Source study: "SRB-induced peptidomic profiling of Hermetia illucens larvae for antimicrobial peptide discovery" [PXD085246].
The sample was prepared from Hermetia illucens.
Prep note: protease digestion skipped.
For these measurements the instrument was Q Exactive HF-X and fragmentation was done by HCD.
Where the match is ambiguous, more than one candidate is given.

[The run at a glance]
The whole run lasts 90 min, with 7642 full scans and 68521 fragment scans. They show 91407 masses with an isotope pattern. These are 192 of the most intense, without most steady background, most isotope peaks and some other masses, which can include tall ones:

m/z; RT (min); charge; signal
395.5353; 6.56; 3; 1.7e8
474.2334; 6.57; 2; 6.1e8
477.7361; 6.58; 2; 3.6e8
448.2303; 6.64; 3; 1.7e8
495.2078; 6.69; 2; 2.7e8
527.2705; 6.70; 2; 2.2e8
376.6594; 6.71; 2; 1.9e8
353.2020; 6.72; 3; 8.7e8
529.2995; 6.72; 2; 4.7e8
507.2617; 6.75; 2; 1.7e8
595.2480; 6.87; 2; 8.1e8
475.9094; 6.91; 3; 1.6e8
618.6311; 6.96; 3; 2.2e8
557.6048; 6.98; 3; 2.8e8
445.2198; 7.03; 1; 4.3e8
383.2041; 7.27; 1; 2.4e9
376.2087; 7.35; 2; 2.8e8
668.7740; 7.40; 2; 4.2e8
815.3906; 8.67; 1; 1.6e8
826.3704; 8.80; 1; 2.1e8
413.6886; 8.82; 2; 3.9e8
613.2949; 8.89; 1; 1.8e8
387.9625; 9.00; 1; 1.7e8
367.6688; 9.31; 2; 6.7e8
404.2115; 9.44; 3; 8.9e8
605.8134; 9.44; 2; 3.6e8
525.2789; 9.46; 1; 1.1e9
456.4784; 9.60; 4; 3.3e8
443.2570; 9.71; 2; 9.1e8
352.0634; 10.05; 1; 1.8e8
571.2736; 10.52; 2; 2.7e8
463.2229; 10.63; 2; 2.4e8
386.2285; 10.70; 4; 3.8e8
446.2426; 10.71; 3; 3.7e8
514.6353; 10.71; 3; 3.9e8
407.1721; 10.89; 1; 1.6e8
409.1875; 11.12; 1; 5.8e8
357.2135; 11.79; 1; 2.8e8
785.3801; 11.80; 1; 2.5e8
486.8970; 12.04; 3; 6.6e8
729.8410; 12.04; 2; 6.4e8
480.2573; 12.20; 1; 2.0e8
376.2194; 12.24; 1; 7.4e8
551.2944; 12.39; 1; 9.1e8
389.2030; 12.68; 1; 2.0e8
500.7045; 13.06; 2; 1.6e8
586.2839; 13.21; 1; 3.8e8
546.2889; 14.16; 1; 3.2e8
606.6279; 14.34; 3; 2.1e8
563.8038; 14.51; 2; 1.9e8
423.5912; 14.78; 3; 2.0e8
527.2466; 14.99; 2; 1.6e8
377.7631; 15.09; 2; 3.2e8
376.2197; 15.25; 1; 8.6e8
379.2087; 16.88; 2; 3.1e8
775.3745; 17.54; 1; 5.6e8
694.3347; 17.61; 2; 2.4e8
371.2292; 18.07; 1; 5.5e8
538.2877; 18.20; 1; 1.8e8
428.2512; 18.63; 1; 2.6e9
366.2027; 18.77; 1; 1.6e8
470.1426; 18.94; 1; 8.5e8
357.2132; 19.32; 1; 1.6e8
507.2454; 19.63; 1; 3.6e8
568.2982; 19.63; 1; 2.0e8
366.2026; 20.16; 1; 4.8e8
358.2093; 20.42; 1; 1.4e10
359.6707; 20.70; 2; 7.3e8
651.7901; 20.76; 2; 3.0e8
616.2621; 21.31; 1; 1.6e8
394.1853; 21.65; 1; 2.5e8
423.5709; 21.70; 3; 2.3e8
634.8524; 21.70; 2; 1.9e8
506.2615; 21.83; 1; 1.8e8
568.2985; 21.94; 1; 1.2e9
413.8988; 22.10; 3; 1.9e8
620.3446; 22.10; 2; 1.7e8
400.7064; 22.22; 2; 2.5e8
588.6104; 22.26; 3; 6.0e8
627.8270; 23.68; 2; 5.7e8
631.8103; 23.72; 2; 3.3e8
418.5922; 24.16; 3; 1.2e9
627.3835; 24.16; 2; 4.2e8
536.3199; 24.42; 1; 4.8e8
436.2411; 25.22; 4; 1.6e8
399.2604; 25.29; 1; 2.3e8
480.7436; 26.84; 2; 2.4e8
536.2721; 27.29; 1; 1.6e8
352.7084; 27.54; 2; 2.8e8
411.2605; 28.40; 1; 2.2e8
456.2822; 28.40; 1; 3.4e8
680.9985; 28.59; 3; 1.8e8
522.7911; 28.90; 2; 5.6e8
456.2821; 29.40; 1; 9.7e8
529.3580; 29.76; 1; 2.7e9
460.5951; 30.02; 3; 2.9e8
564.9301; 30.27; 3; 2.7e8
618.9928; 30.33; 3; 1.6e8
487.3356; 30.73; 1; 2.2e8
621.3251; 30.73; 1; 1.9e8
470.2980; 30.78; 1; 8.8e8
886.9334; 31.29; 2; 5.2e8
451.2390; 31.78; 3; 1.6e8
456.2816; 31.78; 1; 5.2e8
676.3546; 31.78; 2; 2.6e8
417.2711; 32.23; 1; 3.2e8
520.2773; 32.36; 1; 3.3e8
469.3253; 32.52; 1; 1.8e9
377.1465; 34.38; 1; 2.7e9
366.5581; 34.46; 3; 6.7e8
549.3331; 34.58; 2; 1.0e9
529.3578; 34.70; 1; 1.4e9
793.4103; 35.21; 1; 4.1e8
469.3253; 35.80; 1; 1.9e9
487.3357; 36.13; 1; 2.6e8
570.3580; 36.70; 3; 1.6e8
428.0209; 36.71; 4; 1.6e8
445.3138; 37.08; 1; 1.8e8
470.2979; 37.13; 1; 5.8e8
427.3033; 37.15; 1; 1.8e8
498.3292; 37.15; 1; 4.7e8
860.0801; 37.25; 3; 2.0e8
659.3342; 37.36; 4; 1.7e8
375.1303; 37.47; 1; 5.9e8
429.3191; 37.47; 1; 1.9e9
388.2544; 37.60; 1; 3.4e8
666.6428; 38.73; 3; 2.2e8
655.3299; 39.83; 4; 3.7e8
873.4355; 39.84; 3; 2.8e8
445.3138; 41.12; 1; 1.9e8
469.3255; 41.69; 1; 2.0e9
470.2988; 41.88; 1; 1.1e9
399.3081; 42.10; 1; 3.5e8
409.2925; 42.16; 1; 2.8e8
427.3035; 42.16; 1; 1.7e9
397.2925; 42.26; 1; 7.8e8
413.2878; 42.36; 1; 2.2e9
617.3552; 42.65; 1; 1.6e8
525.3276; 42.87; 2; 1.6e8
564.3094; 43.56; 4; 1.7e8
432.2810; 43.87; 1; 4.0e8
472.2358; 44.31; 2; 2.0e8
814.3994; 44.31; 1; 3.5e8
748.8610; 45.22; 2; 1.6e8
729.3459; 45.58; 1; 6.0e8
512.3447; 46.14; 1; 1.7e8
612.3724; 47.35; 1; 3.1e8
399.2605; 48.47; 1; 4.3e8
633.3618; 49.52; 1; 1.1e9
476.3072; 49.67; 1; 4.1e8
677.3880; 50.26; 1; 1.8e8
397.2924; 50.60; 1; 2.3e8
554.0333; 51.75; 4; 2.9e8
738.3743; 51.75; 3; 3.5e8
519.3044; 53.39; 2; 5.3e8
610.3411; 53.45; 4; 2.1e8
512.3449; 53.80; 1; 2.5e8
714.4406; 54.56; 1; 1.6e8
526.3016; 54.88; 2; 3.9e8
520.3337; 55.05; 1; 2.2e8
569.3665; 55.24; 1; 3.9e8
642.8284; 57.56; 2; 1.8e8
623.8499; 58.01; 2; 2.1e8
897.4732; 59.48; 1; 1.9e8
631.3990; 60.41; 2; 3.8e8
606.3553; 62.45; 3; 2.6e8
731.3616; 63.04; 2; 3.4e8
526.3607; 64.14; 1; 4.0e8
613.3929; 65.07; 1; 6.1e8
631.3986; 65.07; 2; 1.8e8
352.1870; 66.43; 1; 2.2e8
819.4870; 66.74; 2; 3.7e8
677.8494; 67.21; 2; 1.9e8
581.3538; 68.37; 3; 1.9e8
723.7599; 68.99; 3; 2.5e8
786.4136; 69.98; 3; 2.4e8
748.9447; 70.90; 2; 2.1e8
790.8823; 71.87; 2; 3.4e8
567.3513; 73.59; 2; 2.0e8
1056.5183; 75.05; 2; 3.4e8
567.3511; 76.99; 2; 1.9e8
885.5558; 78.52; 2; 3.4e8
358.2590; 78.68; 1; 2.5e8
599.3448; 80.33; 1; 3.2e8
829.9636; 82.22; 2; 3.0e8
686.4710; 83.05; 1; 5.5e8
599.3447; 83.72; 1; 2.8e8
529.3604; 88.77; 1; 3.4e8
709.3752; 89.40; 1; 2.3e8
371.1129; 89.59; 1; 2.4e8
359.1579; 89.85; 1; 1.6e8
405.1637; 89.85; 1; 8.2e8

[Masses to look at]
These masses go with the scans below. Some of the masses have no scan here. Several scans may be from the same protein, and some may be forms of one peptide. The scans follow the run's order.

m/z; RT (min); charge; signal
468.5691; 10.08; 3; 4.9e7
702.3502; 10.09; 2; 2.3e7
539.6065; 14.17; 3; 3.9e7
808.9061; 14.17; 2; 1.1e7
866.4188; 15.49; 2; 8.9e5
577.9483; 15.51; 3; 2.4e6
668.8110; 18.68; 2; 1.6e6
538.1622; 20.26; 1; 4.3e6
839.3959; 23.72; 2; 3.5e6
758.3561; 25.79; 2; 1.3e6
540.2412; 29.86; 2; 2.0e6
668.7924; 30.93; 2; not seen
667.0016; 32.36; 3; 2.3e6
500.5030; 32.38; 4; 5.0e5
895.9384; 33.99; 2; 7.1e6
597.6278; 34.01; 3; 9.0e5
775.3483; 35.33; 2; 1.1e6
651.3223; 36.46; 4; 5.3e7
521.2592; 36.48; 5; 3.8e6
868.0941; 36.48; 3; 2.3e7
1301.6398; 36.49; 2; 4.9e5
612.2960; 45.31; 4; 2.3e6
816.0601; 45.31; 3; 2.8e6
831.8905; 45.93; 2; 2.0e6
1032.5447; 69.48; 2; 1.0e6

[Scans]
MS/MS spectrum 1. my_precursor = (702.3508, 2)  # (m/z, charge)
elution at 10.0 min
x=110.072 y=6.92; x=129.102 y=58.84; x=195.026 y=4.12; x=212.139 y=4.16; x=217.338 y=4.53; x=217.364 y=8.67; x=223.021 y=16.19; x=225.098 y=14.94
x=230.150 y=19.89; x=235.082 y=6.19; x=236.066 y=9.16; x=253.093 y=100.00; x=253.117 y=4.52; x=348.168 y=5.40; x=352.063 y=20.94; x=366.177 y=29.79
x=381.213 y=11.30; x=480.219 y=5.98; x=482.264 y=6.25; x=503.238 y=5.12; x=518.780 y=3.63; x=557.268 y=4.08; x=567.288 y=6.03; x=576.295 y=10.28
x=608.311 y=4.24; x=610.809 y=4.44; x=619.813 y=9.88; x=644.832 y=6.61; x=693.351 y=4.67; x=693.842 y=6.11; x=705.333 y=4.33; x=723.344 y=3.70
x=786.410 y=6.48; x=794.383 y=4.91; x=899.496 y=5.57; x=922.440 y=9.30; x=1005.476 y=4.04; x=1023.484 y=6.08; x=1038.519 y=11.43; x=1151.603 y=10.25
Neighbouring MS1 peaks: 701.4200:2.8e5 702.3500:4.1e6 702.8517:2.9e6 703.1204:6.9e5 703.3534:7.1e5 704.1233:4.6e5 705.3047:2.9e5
Labelled peaks: 253.093: b2 | 366.177: b3 | 230.150: int. TK | 225.098: a2 | 1038.519: y9 | 381.213: y3 | 576.295: b10^2 | 619.813: b11^2 | 922.440: b8 | 110.072: Imm-H | 644.832: y11^2 | 482.264: y4 | 235.082: b2-H2O | 693.842: precursor-NH3^2 | 1023.484: b9 | 567.288: b10-H2O^2 | 480.219: b4 | 348.168: b3-H2O | 503.238: b9-H2O^2 | 794.383: b7 | 693.351: precursor-H2O^2 | 253.117: y2 | 610.809: b11-H2O^2 | 705.333: b6-H2O | 608.311: b5 | 212.139: int. TK-H2O | 1005.476: b9-H2O | 723.344: b6
Call: DHINKDAQTKSF [0.99]

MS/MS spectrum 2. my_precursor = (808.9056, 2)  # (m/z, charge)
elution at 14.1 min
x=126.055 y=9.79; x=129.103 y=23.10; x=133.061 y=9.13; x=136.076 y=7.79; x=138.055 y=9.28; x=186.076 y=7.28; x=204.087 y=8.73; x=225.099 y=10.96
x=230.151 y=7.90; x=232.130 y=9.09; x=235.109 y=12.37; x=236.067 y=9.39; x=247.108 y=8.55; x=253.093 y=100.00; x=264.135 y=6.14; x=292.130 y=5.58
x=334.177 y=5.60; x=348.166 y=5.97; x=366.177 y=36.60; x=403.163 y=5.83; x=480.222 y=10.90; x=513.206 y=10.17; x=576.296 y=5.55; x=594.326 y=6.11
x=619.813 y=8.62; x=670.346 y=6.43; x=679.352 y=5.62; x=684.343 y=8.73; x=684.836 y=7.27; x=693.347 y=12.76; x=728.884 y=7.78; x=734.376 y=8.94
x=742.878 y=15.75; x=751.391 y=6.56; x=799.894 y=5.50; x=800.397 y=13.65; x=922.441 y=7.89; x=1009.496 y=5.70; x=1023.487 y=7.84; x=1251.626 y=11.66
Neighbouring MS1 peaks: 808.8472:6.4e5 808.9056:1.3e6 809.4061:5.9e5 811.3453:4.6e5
Relative to scan 1, the neutral mass is about 213.11 Da heavier. Recurring here: that scan's b2, b3, b4, b8, b9, b10^2 and b11^2. Moved by the same mass, divided by the ion's charge: that scan's y3 to 594.326 (y5 here), y9 to 1251.626 (y11 here), y11^2 to 751.391 (y13^2 here).
Labelled peaks: 253.093: b2 | 366.177: b3 | 742.878: b13^2 | 800.397: precursor-NH3^2 | 693.347: b12^2 | 235.109: int. SF | 1251.626: y11 | 225.099: a2 | 480.222: b4 | 133.061: y1 | 232.130: y2 | 684.343: b12-H2O^2 | 619.813: b11^2 | 230.151: int. TK | 922.441: b8 | 1023.487: b9 | 684.836: b12-NH3^2 | 751.391: y13^2 | 594.326: y5 | 348.166: b3-H2O | 1009.496: y9 | 334.177: int. SFV | 576.296: b10^2 | 799.894: precursor-H2O^2
Call: DHINKDAQTKSFVN [0.99]

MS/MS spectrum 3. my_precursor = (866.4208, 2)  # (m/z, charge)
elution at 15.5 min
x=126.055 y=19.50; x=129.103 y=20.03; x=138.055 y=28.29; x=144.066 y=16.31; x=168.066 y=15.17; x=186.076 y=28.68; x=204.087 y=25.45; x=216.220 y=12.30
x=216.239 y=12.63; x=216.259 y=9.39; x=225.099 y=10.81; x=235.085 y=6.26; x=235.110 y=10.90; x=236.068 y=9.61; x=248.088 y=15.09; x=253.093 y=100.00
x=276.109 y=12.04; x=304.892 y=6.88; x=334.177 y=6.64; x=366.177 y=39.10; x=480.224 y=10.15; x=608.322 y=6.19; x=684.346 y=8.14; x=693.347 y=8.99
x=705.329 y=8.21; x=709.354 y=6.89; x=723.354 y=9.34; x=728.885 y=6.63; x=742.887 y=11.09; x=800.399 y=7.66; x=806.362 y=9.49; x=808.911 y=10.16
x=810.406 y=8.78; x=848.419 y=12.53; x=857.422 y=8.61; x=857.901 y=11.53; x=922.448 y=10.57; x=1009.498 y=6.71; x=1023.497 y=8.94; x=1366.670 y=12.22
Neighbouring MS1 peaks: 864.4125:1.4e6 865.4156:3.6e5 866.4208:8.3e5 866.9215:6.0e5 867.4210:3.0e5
Against scan 2, the neutral mass is about 115.03 Da heavier. The peaks in common include scan 2's b2, b3, b4, b8, b9, b12^2 and b13^2. Moved by the same mass, divided by the ion's charge: that scan's y1 to 248.088 (y2 here), y5 to 709.354 (y6 here), y11 to 1366.670 (y12 here), y13^2 to 808.911 (y14^2 here).
Labelled peaks: 253.093: b2 | 366.177: b3 | 248.088: y2 | 1366.670: y12 | 857.901: precursor-NH3^2 | 742.887: b13^2 | 235.110: int. SF | 225.099: a2 | 922.448: b8 | 808.911: y14^2 | 480.224: b4 | 723.354: b6 | 693.347: b12^2 | 1023.497: b9 | 810.406: y7 | 857.422: precursor-H2O^2 | 705.329: b6-H2O | 684.346: b12-H2O^2 | 800.399: y14-NH3^2 | 709.354: y6 | 1009.498: y9 | 334.177: int. SFV | 235.085: b2-H2O | 608.322: b5
Call: DHINKDAQTKSFVND [0.99]

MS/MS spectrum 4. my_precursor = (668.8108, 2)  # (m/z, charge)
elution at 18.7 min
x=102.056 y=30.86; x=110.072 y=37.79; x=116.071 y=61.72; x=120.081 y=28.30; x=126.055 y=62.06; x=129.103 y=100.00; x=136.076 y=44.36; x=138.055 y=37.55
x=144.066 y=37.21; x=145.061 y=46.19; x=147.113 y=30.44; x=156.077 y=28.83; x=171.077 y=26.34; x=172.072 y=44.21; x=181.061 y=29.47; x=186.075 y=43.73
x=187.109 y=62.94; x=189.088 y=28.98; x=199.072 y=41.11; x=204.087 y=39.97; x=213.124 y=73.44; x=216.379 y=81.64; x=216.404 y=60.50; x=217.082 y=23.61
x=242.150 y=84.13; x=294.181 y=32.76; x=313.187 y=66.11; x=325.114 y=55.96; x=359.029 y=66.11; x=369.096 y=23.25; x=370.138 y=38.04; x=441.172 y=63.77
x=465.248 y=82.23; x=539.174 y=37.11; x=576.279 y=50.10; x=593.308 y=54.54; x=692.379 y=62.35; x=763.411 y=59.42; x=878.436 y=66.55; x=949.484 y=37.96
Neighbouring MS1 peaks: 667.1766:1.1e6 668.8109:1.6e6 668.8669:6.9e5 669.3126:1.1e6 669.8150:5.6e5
Labelled peaks: 129.103: y1-H2O | 465.248: y4 | 878.436: y8 | 441.172: b5-H2O | 692.379: y6 | 763.411: y7 | 593.308: y5 | 576.279: y5-NH3 | 199.072: b2-H2O | 370.138: b4-H2O | 949.484: y9 | 294.181: y2 | 102.056: a1 | 147.113: y1 | 189.088: a2 | 120.081: Imm-F | 217.082: b2
Call: ESGNADAVQGNFK [0.99]

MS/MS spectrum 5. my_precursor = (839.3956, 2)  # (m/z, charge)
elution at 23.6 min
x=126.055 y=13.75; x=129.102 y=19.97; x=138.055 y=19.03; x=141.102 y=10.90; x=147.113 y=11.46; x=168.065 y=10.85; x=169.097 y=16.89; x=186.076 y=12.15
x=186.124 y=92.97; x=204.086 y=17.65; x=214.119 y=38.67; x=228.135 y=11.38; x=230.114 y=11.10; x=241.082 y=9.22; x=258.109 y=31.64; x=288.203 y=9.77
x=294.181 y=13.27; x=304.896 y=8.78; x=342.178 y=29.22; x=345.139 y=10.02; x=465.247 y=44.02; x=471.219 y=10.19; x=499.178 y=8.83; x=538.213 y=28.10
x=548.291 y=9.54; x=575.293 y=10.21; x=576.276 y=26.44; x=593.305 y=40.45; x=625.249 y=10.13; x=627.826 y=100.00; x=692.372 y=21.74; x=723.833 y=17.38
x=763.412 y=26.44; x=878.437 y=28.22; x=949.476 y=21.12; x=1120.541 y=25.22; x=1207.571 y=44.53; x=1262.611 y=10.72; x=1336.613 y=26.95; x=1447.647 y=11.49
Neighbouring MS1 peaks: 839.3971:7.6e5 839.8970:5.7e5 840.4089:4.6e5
Compared with scan 4, this peptide measures about 341.17 Da heavier. Recurring here: scan 4's y1, y2, y4, y5, y6, y7, y8 and y9.
Labelled peaks: 186.124: a2 | 1207.571: y12 | 465.247: y4 | 593.305: y5 | 214.119: b2 | 258.109: int. QE | 342.178: b3 | 878.437: y8 | 1336.613: y13 | 576.276: y5-NH3 | 763.412: y7 | 1120.541: y11 | 692.372: y6 | 949.476: y9 | 129.102: y1-H2O | 723.833: y14-H2O^2 | 294.181: y2 | 1447.647: y14-NH3 | 147.113: y1 | 228.135: int. VQ | 230.114: int. QE-CO | 471.219: b4 | 345.139: int. QES
Call: NVQESGNADAVQGNFK [0.99]

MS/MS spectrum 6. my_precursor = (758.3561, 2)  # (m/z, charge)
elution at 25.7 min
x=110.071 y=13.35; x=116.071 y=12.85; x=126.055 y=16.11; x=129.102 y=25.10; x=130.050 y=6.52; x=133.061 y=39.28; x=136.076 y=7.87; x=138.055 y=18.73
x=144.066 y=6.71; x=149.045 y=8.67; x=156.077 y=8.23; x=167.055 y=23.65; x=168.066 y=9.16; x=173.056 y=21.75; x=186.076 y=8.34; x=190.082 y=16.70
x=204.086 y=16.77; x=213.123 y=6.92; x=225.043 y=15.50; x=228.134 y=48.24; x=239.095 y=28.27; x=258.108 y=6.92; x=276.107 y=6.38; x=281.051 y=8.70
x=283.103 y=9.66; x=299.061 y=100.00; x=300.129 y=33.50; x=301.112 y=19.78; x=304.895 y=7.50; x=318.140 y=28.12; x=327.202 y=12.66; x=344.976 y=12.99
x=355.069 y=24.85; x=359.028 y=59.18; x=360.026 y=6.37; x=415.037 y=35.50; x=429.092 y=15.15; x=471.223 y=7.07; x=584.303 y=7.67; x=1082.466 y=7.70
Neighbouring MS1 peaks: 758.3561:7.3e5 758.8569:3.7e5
Labelled peaks: 228.134: b2 | 133.061: y1 | 300.129: y3-H2O | 318.140: y3 | 173.056: y2-NH3 | 301.112: y3-NH3 | 190.082: y2 | 327.202: b3 | 1082.466: b11-NH3 | 584.303: b5 | 471.223: y5-NH3 | 258.108: int. ADA
Call: INVQESGNADAVQGN [0.90]

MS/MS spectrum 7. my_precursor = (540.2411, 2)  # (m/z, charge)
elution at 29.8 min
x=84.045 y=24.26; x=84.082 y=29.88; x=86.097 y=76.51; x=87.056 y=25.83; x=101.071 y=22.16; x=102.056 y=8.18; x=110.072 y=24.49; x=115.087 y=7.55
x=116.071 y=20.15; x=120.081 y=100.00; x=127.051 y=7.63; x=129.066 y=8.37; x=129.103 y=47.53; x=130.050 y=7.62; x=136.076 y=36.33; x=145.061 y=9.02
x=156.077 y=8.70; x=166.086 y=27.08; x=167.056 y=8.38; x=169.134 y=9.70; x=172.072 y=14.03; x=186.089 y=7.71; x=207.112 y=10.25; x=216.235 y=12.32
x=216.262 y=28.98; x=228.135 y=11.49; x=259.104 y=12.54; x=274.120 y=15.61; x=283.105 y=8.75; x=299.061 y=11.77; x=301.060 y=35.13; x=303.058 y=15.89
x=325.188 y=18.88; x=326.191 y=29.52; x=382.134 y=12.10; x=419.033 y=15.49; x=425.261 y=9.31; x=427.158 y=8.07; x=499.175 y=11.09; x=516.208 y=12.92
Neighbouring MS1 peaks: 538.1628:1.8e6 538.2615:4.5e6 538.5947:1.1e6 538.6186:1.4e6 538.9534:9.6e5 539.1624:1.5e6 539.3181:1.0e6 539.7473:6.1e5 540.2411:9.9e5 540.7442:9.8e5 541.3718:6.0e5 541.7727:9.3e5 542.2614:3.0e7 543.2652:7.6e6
Labelled peaks: 120.081: Imm-F | 166.086: y1 | 87.056: Imm-N | 84.045: Imm-Q-NH3 | 101.071: Imm-Q | 516.208: b6 | 259.104: b3 | 499.175: b6-NH3 | 145.061: b2 | 427.158: b5-H2O | 127.051: b2-H2O
Call: SGNADAVQGNF [0.90]

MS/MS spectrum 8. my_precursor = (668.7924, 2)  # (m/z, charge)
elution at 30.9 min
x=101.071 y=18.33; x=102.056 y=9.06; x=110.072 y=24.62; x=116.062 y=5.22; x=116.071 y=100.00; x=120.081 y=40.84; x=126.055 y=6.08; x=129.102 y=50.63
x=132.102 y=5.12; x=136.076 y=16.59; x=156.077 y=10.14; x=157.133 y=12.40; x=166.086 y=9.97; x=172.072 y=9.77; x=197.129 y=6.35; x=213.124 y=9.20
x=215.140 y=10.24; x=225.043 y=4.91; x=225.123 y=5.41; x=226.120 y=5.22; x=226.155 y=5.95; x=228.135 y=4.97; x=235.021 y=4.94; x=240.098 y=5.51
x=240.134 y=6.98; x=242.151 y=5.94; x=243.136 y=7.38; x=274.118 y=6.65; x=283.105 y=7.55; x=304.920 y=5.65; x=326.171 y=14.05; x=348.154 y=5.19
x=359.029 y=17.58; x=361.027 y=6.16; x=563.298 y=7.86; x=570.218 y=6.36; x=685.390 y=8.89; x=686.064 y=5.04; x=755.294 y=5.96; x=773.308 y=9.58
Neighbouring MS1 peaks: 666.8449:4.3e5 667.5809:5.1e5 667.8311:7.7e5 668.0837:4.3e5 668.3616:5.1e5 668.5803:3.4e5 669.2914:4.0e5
Labelled peaks: 120.081: Imm-F | 101.071: a1 | 166.086: y1 | 773.308: b8 | 102.056: Imm-E | 570.218: b6-NH3 | 755.294: b8-H2O | 240.098: b2-H2O
Call: QESGNADAVQGNF [0.60]

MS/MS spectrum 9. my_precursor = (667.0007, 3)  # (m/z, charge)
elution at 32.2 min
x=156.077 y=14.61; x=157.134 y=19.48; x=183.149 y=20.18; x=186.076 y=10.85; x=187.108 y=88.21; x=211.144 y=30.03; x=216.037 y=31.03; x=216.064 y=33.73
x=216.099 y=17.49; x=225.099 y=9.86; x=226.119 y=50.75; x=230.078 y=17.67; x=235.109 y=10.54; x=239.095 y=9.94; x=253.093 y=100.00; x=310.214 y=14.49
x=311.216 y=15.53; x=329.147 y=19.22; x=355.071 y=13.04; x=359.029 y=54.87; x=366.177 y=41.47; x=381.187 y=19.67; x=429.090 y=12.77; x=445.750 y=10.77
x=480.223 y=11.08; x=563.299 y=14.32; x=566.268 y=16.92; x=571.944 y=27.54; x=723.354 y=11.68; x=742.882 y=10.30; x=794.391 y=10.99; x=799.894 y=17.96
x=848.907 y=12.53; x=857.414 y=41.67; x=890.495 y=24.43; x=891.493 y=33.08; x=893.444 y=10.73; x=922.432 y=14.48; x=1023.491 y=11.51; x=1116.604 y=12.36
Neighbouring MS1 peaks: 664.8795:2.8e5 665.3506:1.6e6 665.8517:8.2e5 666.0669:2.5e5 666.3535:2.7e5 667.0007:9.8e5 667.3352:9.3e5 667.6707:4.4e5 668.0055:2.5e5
Compared with scan 3, the neutral mass is about 267.15 Da heavier. Shared peaks include scan 3's b2, b3, b4, b6, b8, b9 and b13^2.
Labelled peaks: 253.093: b2 | 187.108: y2 | 857.414: b15^2 | 366.177: b3 | 329.147: int. VND | 799.894: b14^2 | 230.078: int. ND | 922.432: b8 | 848.907: b15-NH3^2 | 723.354: b6 | 1023.491: b9 | 480.223: b4 | 794.391: b7 | 235.109: int. SF | 742.882: b13^2 | 225.099: a2
Call: DHINKDAQTKSFVNDVAP [0.99]

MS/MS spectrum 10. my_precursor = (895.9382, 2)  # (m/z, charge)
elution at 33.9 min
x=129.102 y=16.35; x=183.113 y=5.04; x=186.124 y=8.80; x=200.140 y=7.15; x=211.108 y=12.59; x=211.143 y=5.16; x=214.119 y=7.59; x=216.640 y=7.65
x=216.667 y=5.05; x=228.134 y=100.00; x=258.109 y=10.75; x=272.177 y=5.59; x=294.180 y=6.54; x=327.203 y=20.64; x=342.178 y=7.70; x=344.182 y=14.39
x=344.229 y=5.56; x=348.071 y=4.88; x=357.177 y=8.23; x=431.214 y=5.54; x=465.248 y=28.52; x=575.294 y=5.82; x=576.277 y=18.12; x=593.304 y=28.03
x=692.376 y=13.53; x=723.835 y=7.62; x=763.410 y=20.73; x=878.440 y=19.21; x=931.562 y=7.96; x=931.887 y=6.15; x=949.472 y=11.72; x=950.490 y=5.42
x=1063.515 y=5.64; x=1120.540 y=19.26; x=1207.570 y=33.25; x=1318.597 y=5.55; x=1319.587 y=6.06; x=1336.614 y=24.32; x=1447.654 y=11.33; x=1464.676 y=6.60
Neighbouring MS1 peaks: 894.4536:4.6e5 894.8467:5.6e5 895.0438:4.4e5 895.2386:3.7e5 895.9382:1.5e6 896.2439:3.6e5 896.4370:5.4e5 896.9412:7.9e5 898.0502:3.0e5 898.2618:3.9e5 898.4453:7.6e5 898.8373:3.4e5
Compared with scan 5, the neutral mass is about 113.09 Da heavier. The peaks in common include scan 5's y5, y6, y7, y8, y9, y11, y12 and y13. Moved by the same mass: scan 5's b2 to 327.203 (b3 here).
Labelled peaks: 228.134: b2 | 1207.570: y12 | 465.248: y4 | 593.304: y5 | 1336.614: y13 | 763.410: y7 | 327.203: b3 | 1120.540: y11 | 878.440: y8 | 576.277: y5-NH3 | 129.102: y1-H2O | 692.376: y6 | 211.108: b2-NH3 | 949.472: y9 | 1447.654: y14-NH3 | 258.109: int. QE | 186.124: int. NV-CO | 357.177: int. VQE | 342.178: int. NVQ | 723.835: y14-H2O^2 | 214.119: int. NV | 200.140: a2 | 1464.676: y14 | 294.180: y2 | 1319.587: y13-NH3 | 1063.515: y10 | 1318.597: y13-H2O | 431.214: y8-NH3^2
Call: INVQESGNADAVQGNFK [0.99]

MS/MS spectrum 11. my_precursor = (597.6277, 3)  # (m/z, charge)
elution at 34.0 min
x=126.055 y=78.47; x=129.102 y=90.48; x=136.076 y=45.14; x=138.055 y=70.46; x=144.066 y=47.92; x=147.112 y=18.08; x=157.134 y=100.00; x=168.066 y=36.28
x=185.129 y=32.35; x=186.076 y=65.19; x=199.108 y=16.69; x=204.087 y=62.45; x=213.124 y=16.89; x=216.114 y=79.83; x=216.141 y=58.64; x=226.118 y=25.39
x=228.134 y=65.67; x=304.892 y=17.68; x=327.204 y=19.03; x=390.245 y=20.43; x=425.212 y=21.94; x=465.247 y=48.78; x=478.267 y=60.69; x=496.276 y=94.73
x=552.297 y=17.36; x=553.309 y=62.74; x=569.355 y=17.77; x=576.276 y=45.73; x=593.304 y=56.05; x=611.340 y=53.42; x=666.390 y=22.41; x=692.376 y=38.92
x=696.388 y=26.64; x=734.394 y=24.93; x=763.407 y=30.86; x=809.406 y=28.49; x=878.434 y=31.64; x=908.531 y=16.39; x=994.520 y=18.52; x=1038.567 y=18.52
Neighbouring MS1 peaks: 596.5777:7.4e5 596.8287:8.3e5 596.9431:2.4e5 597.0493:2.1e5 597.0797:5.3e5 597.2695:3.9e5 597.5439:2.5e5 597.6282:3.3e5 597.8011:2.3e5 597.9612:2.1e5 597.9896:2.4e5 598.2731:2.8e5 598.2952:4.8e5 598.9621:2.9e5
The same neutral mass as scan 10, in a different charge state and at about the same time. Shared peaks include scan 10's b2, b3, y4, y5, y6, y7 and y8.
Labelled peaks: 129.102: y1-H2O | 228.134: b2 | 593.304: y5 | 465.247: y4 | 576.276: y5-NH3 | 692.376: y6 | 878.434: y8 | 763.407: y7 | 327.204: b3 | 147.112: y1
Call: INVQESGNADAVQGNFK [0.99]

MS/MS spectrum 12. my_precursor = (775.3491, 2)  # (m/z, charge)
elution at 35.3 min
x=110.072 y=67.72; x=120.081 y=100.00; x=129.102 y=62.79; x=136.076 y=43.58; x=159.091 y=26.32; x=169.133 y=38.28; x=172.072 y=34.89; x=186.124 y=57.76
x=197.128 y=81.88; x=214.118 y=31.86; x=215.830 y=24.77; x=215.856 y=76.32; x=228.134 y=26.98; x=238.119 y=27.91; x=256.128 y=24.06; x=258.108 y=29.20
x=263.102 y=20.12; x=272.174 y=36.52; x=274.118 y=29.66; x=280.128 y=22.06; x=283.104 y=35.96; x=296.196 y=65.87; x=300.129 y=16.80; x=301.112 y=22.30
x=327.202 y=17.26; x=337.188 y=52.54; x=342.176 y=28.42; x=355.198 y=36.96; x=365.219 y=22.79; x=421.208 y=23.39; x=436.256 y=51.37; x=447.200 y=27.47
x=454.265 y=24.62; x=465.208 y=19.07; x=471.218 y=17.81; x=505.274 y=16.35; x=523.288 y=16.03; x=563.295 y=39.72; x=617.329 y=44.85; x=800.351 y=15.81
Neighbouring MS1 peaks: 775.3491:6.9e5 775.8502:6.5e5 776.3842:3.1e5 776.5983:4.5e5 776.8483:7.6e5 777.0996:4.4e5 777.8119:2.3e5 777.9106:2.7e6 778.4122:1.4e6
Compared with scan 5, the neutral mass is about 128.09 Da lighter. Recurring here: that scan's b2, b3 and b4. Shifted by that mass: that scan's y5 to 465.208 (y4 here).
Labelled peaks: 120.081: Imm-F | 186.124: a2 | 214.118: b2 | 258.108: int. ADA | 342.176: b3 | 447.200: y4-H2O | 301.112: int. NAD | 280.128: y2 | 263.102: y2-NH3 | 465.208: y4 | 471.218: b4 | 300.129: int. QGN | 800.351: b8
Call: NVQESGNADAVQGNF [0.90]

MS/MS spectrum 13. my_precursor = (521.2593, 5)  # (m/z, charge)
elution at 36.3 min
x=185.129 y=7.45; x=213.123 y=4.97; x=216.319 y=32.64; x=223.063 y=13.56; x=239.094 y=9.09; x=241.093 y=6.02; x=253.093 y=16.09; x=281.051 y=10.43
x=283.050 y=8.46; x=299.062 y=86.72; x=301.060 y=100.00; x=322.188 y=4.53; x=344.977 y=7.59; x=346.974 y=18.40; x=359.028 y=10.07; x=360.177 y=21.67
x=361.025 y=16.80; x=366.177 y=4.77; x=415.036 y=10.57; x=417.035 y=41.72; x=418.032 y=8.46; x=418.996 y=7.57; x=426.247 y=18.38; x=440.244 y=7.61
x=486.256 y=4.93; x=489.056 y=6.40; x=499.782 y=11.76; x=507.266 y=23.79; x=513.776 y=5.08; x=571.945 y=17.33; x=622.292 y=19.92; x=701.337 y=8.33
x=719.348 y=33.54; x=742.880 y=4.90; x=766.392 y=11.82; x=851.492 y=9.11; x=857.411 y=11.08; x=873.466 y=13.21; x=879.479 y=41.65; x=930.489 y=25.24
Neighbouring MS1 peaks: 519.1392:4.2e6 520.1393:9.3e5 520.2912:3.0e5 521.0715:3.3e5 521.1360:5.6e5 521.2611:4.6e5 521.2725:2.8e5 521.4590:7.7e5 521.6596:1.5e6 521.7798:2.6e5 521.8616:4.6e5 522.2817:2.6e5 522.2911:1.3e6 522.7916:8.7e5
Compared with scan 9, the neutral mass is about 603.28 Da heavier. Shared peaks include scan 9's b2, b3, b13^2 and b15^2.
Labelled peaks: 719.348: y6 | 507.266: y4 | 360.177: y6^2 | 622.292: y5 | 571.945: b15^3 | 253.093: b2 | 857.411: b15^2 | 701.337: y6-H2O | 742.880: b13^2 | 366.177: b3 | 322.188: y2
Call: DHINKDAQTKSFVNDVAPDGQFR [0.90]

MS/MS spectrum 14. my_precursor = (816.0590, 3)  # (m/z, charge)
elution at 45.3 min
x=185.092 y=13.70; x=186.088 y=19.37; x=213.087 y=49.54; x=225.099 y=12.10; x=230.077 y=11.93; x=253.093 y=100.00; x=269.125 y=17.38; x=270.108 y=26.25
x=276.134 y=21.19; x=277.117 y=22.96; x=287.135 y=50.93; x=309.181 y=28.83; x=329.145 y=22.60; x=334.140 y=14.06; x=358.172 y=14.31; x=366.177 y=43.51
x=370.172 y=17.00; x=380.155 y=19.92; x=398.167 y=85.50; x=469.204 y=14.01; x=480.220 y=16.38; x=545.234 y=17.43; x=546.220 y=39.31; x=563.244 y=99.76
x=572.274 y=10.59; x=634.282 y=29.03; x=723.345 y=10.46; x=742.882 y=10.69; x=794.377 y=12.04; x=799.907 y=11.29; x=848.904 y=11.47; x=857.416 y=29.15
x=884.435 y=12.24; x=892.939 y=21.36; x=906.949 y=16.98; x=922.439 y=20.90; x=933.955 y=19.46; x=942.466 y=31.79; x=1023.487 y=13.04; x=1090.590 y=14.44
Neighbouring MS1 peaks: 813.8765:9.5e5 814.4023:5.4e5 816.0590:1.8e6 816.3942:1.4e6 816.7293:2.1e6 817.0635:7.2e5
Compared with scan 13, the neutral mass is about 156.10 Da lighter. The peaks in common include scan 13's b2, b3, b13^2 and b15^2. Shifted by that mass: scan 13's y6 to 563.244 (y5 here).
Labelled peaks: 253.093: b2 | 563.244: y5 | 398.167: int. PDGQ | 213.087: int. PD | 366.177: b3 | 546.220: y5-NH3 | 942.466: b17^2 | 857.416: b15^2 | 634.282: y6 | 270.108: int. PDG | 277.117: y2-NH3 | 329.145: int. VND | 276.134: y2-H2O | 922.439: b8 | 933.955: b17-NH3^2 | 186.088: int. GQ | 545.234: y5-H2O | 906.949: b16^2 | 480.220: b4 | 358.172: int. NKD | 334.140: y3-NH3 | 185.092: int. PD-CO | 1023.487: b9 | 225.099: a2 | 794.377: b7 | 230.077: int. ND | 848.904: b15-NH3^2 | 799.907: b14^2 | 742.882: b13^2 | 723.345: b6
Call: DHINKDAQTKSFVNDVAPDGQF [0.99]

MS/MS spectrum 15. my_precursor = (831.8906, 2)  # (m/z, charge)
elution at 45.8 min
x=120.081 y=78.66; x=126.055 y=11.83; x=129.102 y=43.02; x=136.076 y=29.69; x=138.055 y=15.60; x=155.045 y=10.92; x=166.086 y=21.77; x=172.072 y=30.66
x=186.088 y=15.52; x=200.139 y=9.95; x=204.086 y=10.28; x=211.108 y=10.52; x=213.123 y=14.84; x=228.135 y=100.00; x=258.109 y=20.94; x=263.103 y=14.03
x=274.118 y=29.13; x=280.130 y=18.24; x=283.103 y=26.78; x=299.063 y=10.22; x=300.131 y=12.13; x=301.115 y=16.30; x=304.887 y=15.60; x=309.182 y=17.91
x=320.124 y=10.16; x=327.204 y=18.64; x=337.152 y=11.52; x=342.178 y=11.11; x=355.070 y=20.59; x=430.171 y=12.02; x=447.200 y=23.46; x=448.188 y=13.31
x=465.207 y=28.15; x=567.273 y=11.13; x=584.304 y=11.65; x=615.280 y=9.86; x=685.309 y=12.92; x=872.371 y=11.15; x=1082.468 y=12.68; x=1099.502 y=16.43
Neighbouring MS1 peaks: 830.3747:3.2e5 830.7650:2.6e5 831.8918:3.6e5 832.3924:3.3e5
Against scan 12, this peptide measures about 113.08 Da heavier. The peaks in common include scan 12's y2 and y4. Shifted by that mass: scan 12's b2 to 327.204 (b3 here), b4 to 584.304 (b5 here).
Labelled peaks: 228.135: b2 | 120.081: Imm-F | 172.072: int. GN | 465.207: y4 | 447.200: y4-H2O | 166.086: y1 | 258.109: int. QE | 327.204: b3 | 280.130: y2 | 1099.502: b11 | 301.115: int. NAD | 186.088: int. NA | 263.103: y2-NH3 | 448.188: y4-NH3 | 1082.468: b11-NH3 | 300.131: int. QGN | 584.304: b5 | 337.152: y3 | 567.273: b5-NH3 | 342.178: int. NVQ | 211.108: b2-NH3 | 320.124: y3-NH3 | 200.139: a2
Call: INVQESGNADAVQGNF [0.99]

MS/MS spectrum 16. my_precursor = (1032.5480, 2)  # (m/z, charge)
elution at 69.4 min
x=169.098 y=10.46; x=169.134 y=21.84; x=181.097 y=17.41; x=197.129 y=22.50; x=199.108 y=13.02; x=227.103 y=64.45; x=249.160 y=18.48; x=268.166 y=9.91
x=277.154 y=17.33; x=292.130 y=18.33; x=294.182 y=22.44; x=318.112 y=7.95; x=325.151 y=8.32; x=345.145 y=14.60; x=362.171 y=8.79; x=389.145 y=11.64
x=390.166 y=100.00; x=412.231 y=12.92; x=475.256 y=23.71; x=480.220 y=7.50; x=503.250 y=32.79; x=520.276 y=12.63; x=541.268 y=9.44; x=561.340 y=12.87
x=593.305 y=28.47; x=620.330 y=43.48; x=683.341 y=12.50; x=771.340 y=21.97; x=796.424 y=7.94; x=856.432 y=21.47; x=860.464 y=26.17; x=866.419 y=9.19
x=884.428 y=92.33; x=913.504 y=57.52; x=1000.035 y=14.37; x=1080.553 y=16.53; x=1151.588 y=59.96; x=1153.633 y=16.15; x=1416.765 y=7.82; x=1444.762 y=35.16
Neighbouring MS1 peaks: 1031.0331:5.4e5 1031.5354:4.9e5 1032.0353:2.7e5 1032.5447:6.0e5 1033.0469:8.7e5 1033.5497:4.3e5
Labelled peaks: 390.166: int. PEY | 884.428: b8 | 1151.588: b11 | 913.504: y8 | 620.330: y5 | 1444.762: b14 | 503.250: int. PEYI | 593.305: int. PTGSHI | 294.182: int. PPV | 771.340: b7 | 856.432: a8 | 292.130: b2 | 1080.553: b10 | 561.340: int. PVAPPV | 520.276: int. PPVPE | 683.341: int. PPVPEY | 268.166: int. PVA | 866.419: b8-H2O | 1416.765: a14 | 480.220: int. PTGSH
Call: YQPTGSHIPVAPPVPEYIV [0.90]

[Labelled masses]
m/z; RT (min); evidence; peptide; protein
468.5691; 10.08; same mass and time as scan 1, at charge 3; DHINKDAQTKSF; Uncharacterized protein (A0A7R8UKB6)
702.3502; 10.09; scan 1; DHINKDAQTKSF; Uncharacterized protein (A0A7R8UKB6)
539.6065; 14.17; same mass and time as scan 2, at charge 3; DHINKDAQTKSFVN; Uncharacterized protein (A0A7R8UKB6)
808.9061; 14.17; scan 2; DHINKDAQTKSFVN; Uncharacterized protein (A0A7R8UKB6)
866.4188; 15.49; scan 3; DHINKDAQTKSFVND; Uncharacterized protein (A0A7R8UKB6)
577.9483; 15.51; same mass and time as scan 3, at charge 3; DHINKDAQTKSFVND; Uncharacterized protein (A0A7R8UKB6)
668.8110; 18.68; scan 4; ESGNADAVQGNFK; Uncharacterized protein (A0A7R8UKB6)
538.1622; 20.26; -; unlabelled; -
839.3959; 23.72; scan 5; NVQESGNADAVQGNFK; Uncharacterized protein (A0A7R8UKB6)
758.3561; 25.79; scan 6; INVQESGNADAVQGN; Uncharacterized protein (A0A7R8UKB6)
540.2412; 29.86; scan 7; SGNADAVQGNF; Uncharacterized protein (A0A7R8UKB6)
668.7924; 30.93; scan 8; QESGNADAVQGNF (uncertain); Uncharacterized protein (A0A7R8UKB6), if the peptide is right
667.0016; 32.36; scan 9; DHINKDAQTKSFVNDVAP; Uncharacterized protein (A0A7R8UKB6)
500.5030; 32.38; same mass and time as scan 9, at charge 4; DHINKDAQTKSFVNDVAP; Uncharacterized protein (A0A7R8UKB6)
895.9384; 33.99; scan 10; INVQESGNADAVQGNFK; Uncharacterized protein (A0A7R8UKB6)
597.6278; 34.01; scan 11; INVQESGNADAVQGNFK; Uncharacterized protein (A0A7R8UKB6)
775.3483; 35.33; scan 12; NVQESGNADAVQGNF; Uncharacterized protein (A0A7R8UKB6)
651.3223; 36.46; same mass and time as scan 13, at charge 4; DHINKDAQTKSFVNDVAPDGQFR; Uncharacterized protein (A0A7R8UKB6)
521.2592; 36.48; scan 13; DHINKDAQTKSFVNDVAPDGQFR; Uncharacterized protein (A0A7R8UKB6)
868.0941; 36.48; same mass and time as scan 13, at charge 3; DHINKDAQTKSFVNDVAPDGQFR; Uncharacterized protein (A0A7R8UKB6)
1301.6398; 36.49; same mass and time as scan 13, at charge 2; DHINKDAQTKSFVNDVAPDGQFR; Uncharacterized protein (A0A7R8UKB6)
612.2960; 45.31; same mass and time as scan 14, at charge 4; DHINKDAQTKSFVNDVAPDGQF; Uncharacterized protein (A0A7R8UKB6)
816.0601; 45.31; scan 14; DHINKDAQTKSFVNDVAPDGQF; Uncharacterized protein (A0A7R8UKB6)
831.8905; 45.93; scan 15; INVQESGNADAVQGNF; Uncharacterized protein (A0A7R8UKB6)
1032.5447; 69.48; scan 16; YQPTGSHIPVAPPVPEYIV; Uncharacterized protein (A0A7R8UKB6)

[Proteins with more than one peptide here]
- Scans 1, 2, 3, 4, 5, 6, 7, 9, 10, 11, 12, 13, 14, 15 and 16: 14 peptides of Uncharacterized protein (HERILL_LOCUS5471, A0A7R8UKB6). These scans cover residues 17-39, 48-64 and 84-102 of its 122 residues. Scan 8 may belong here too.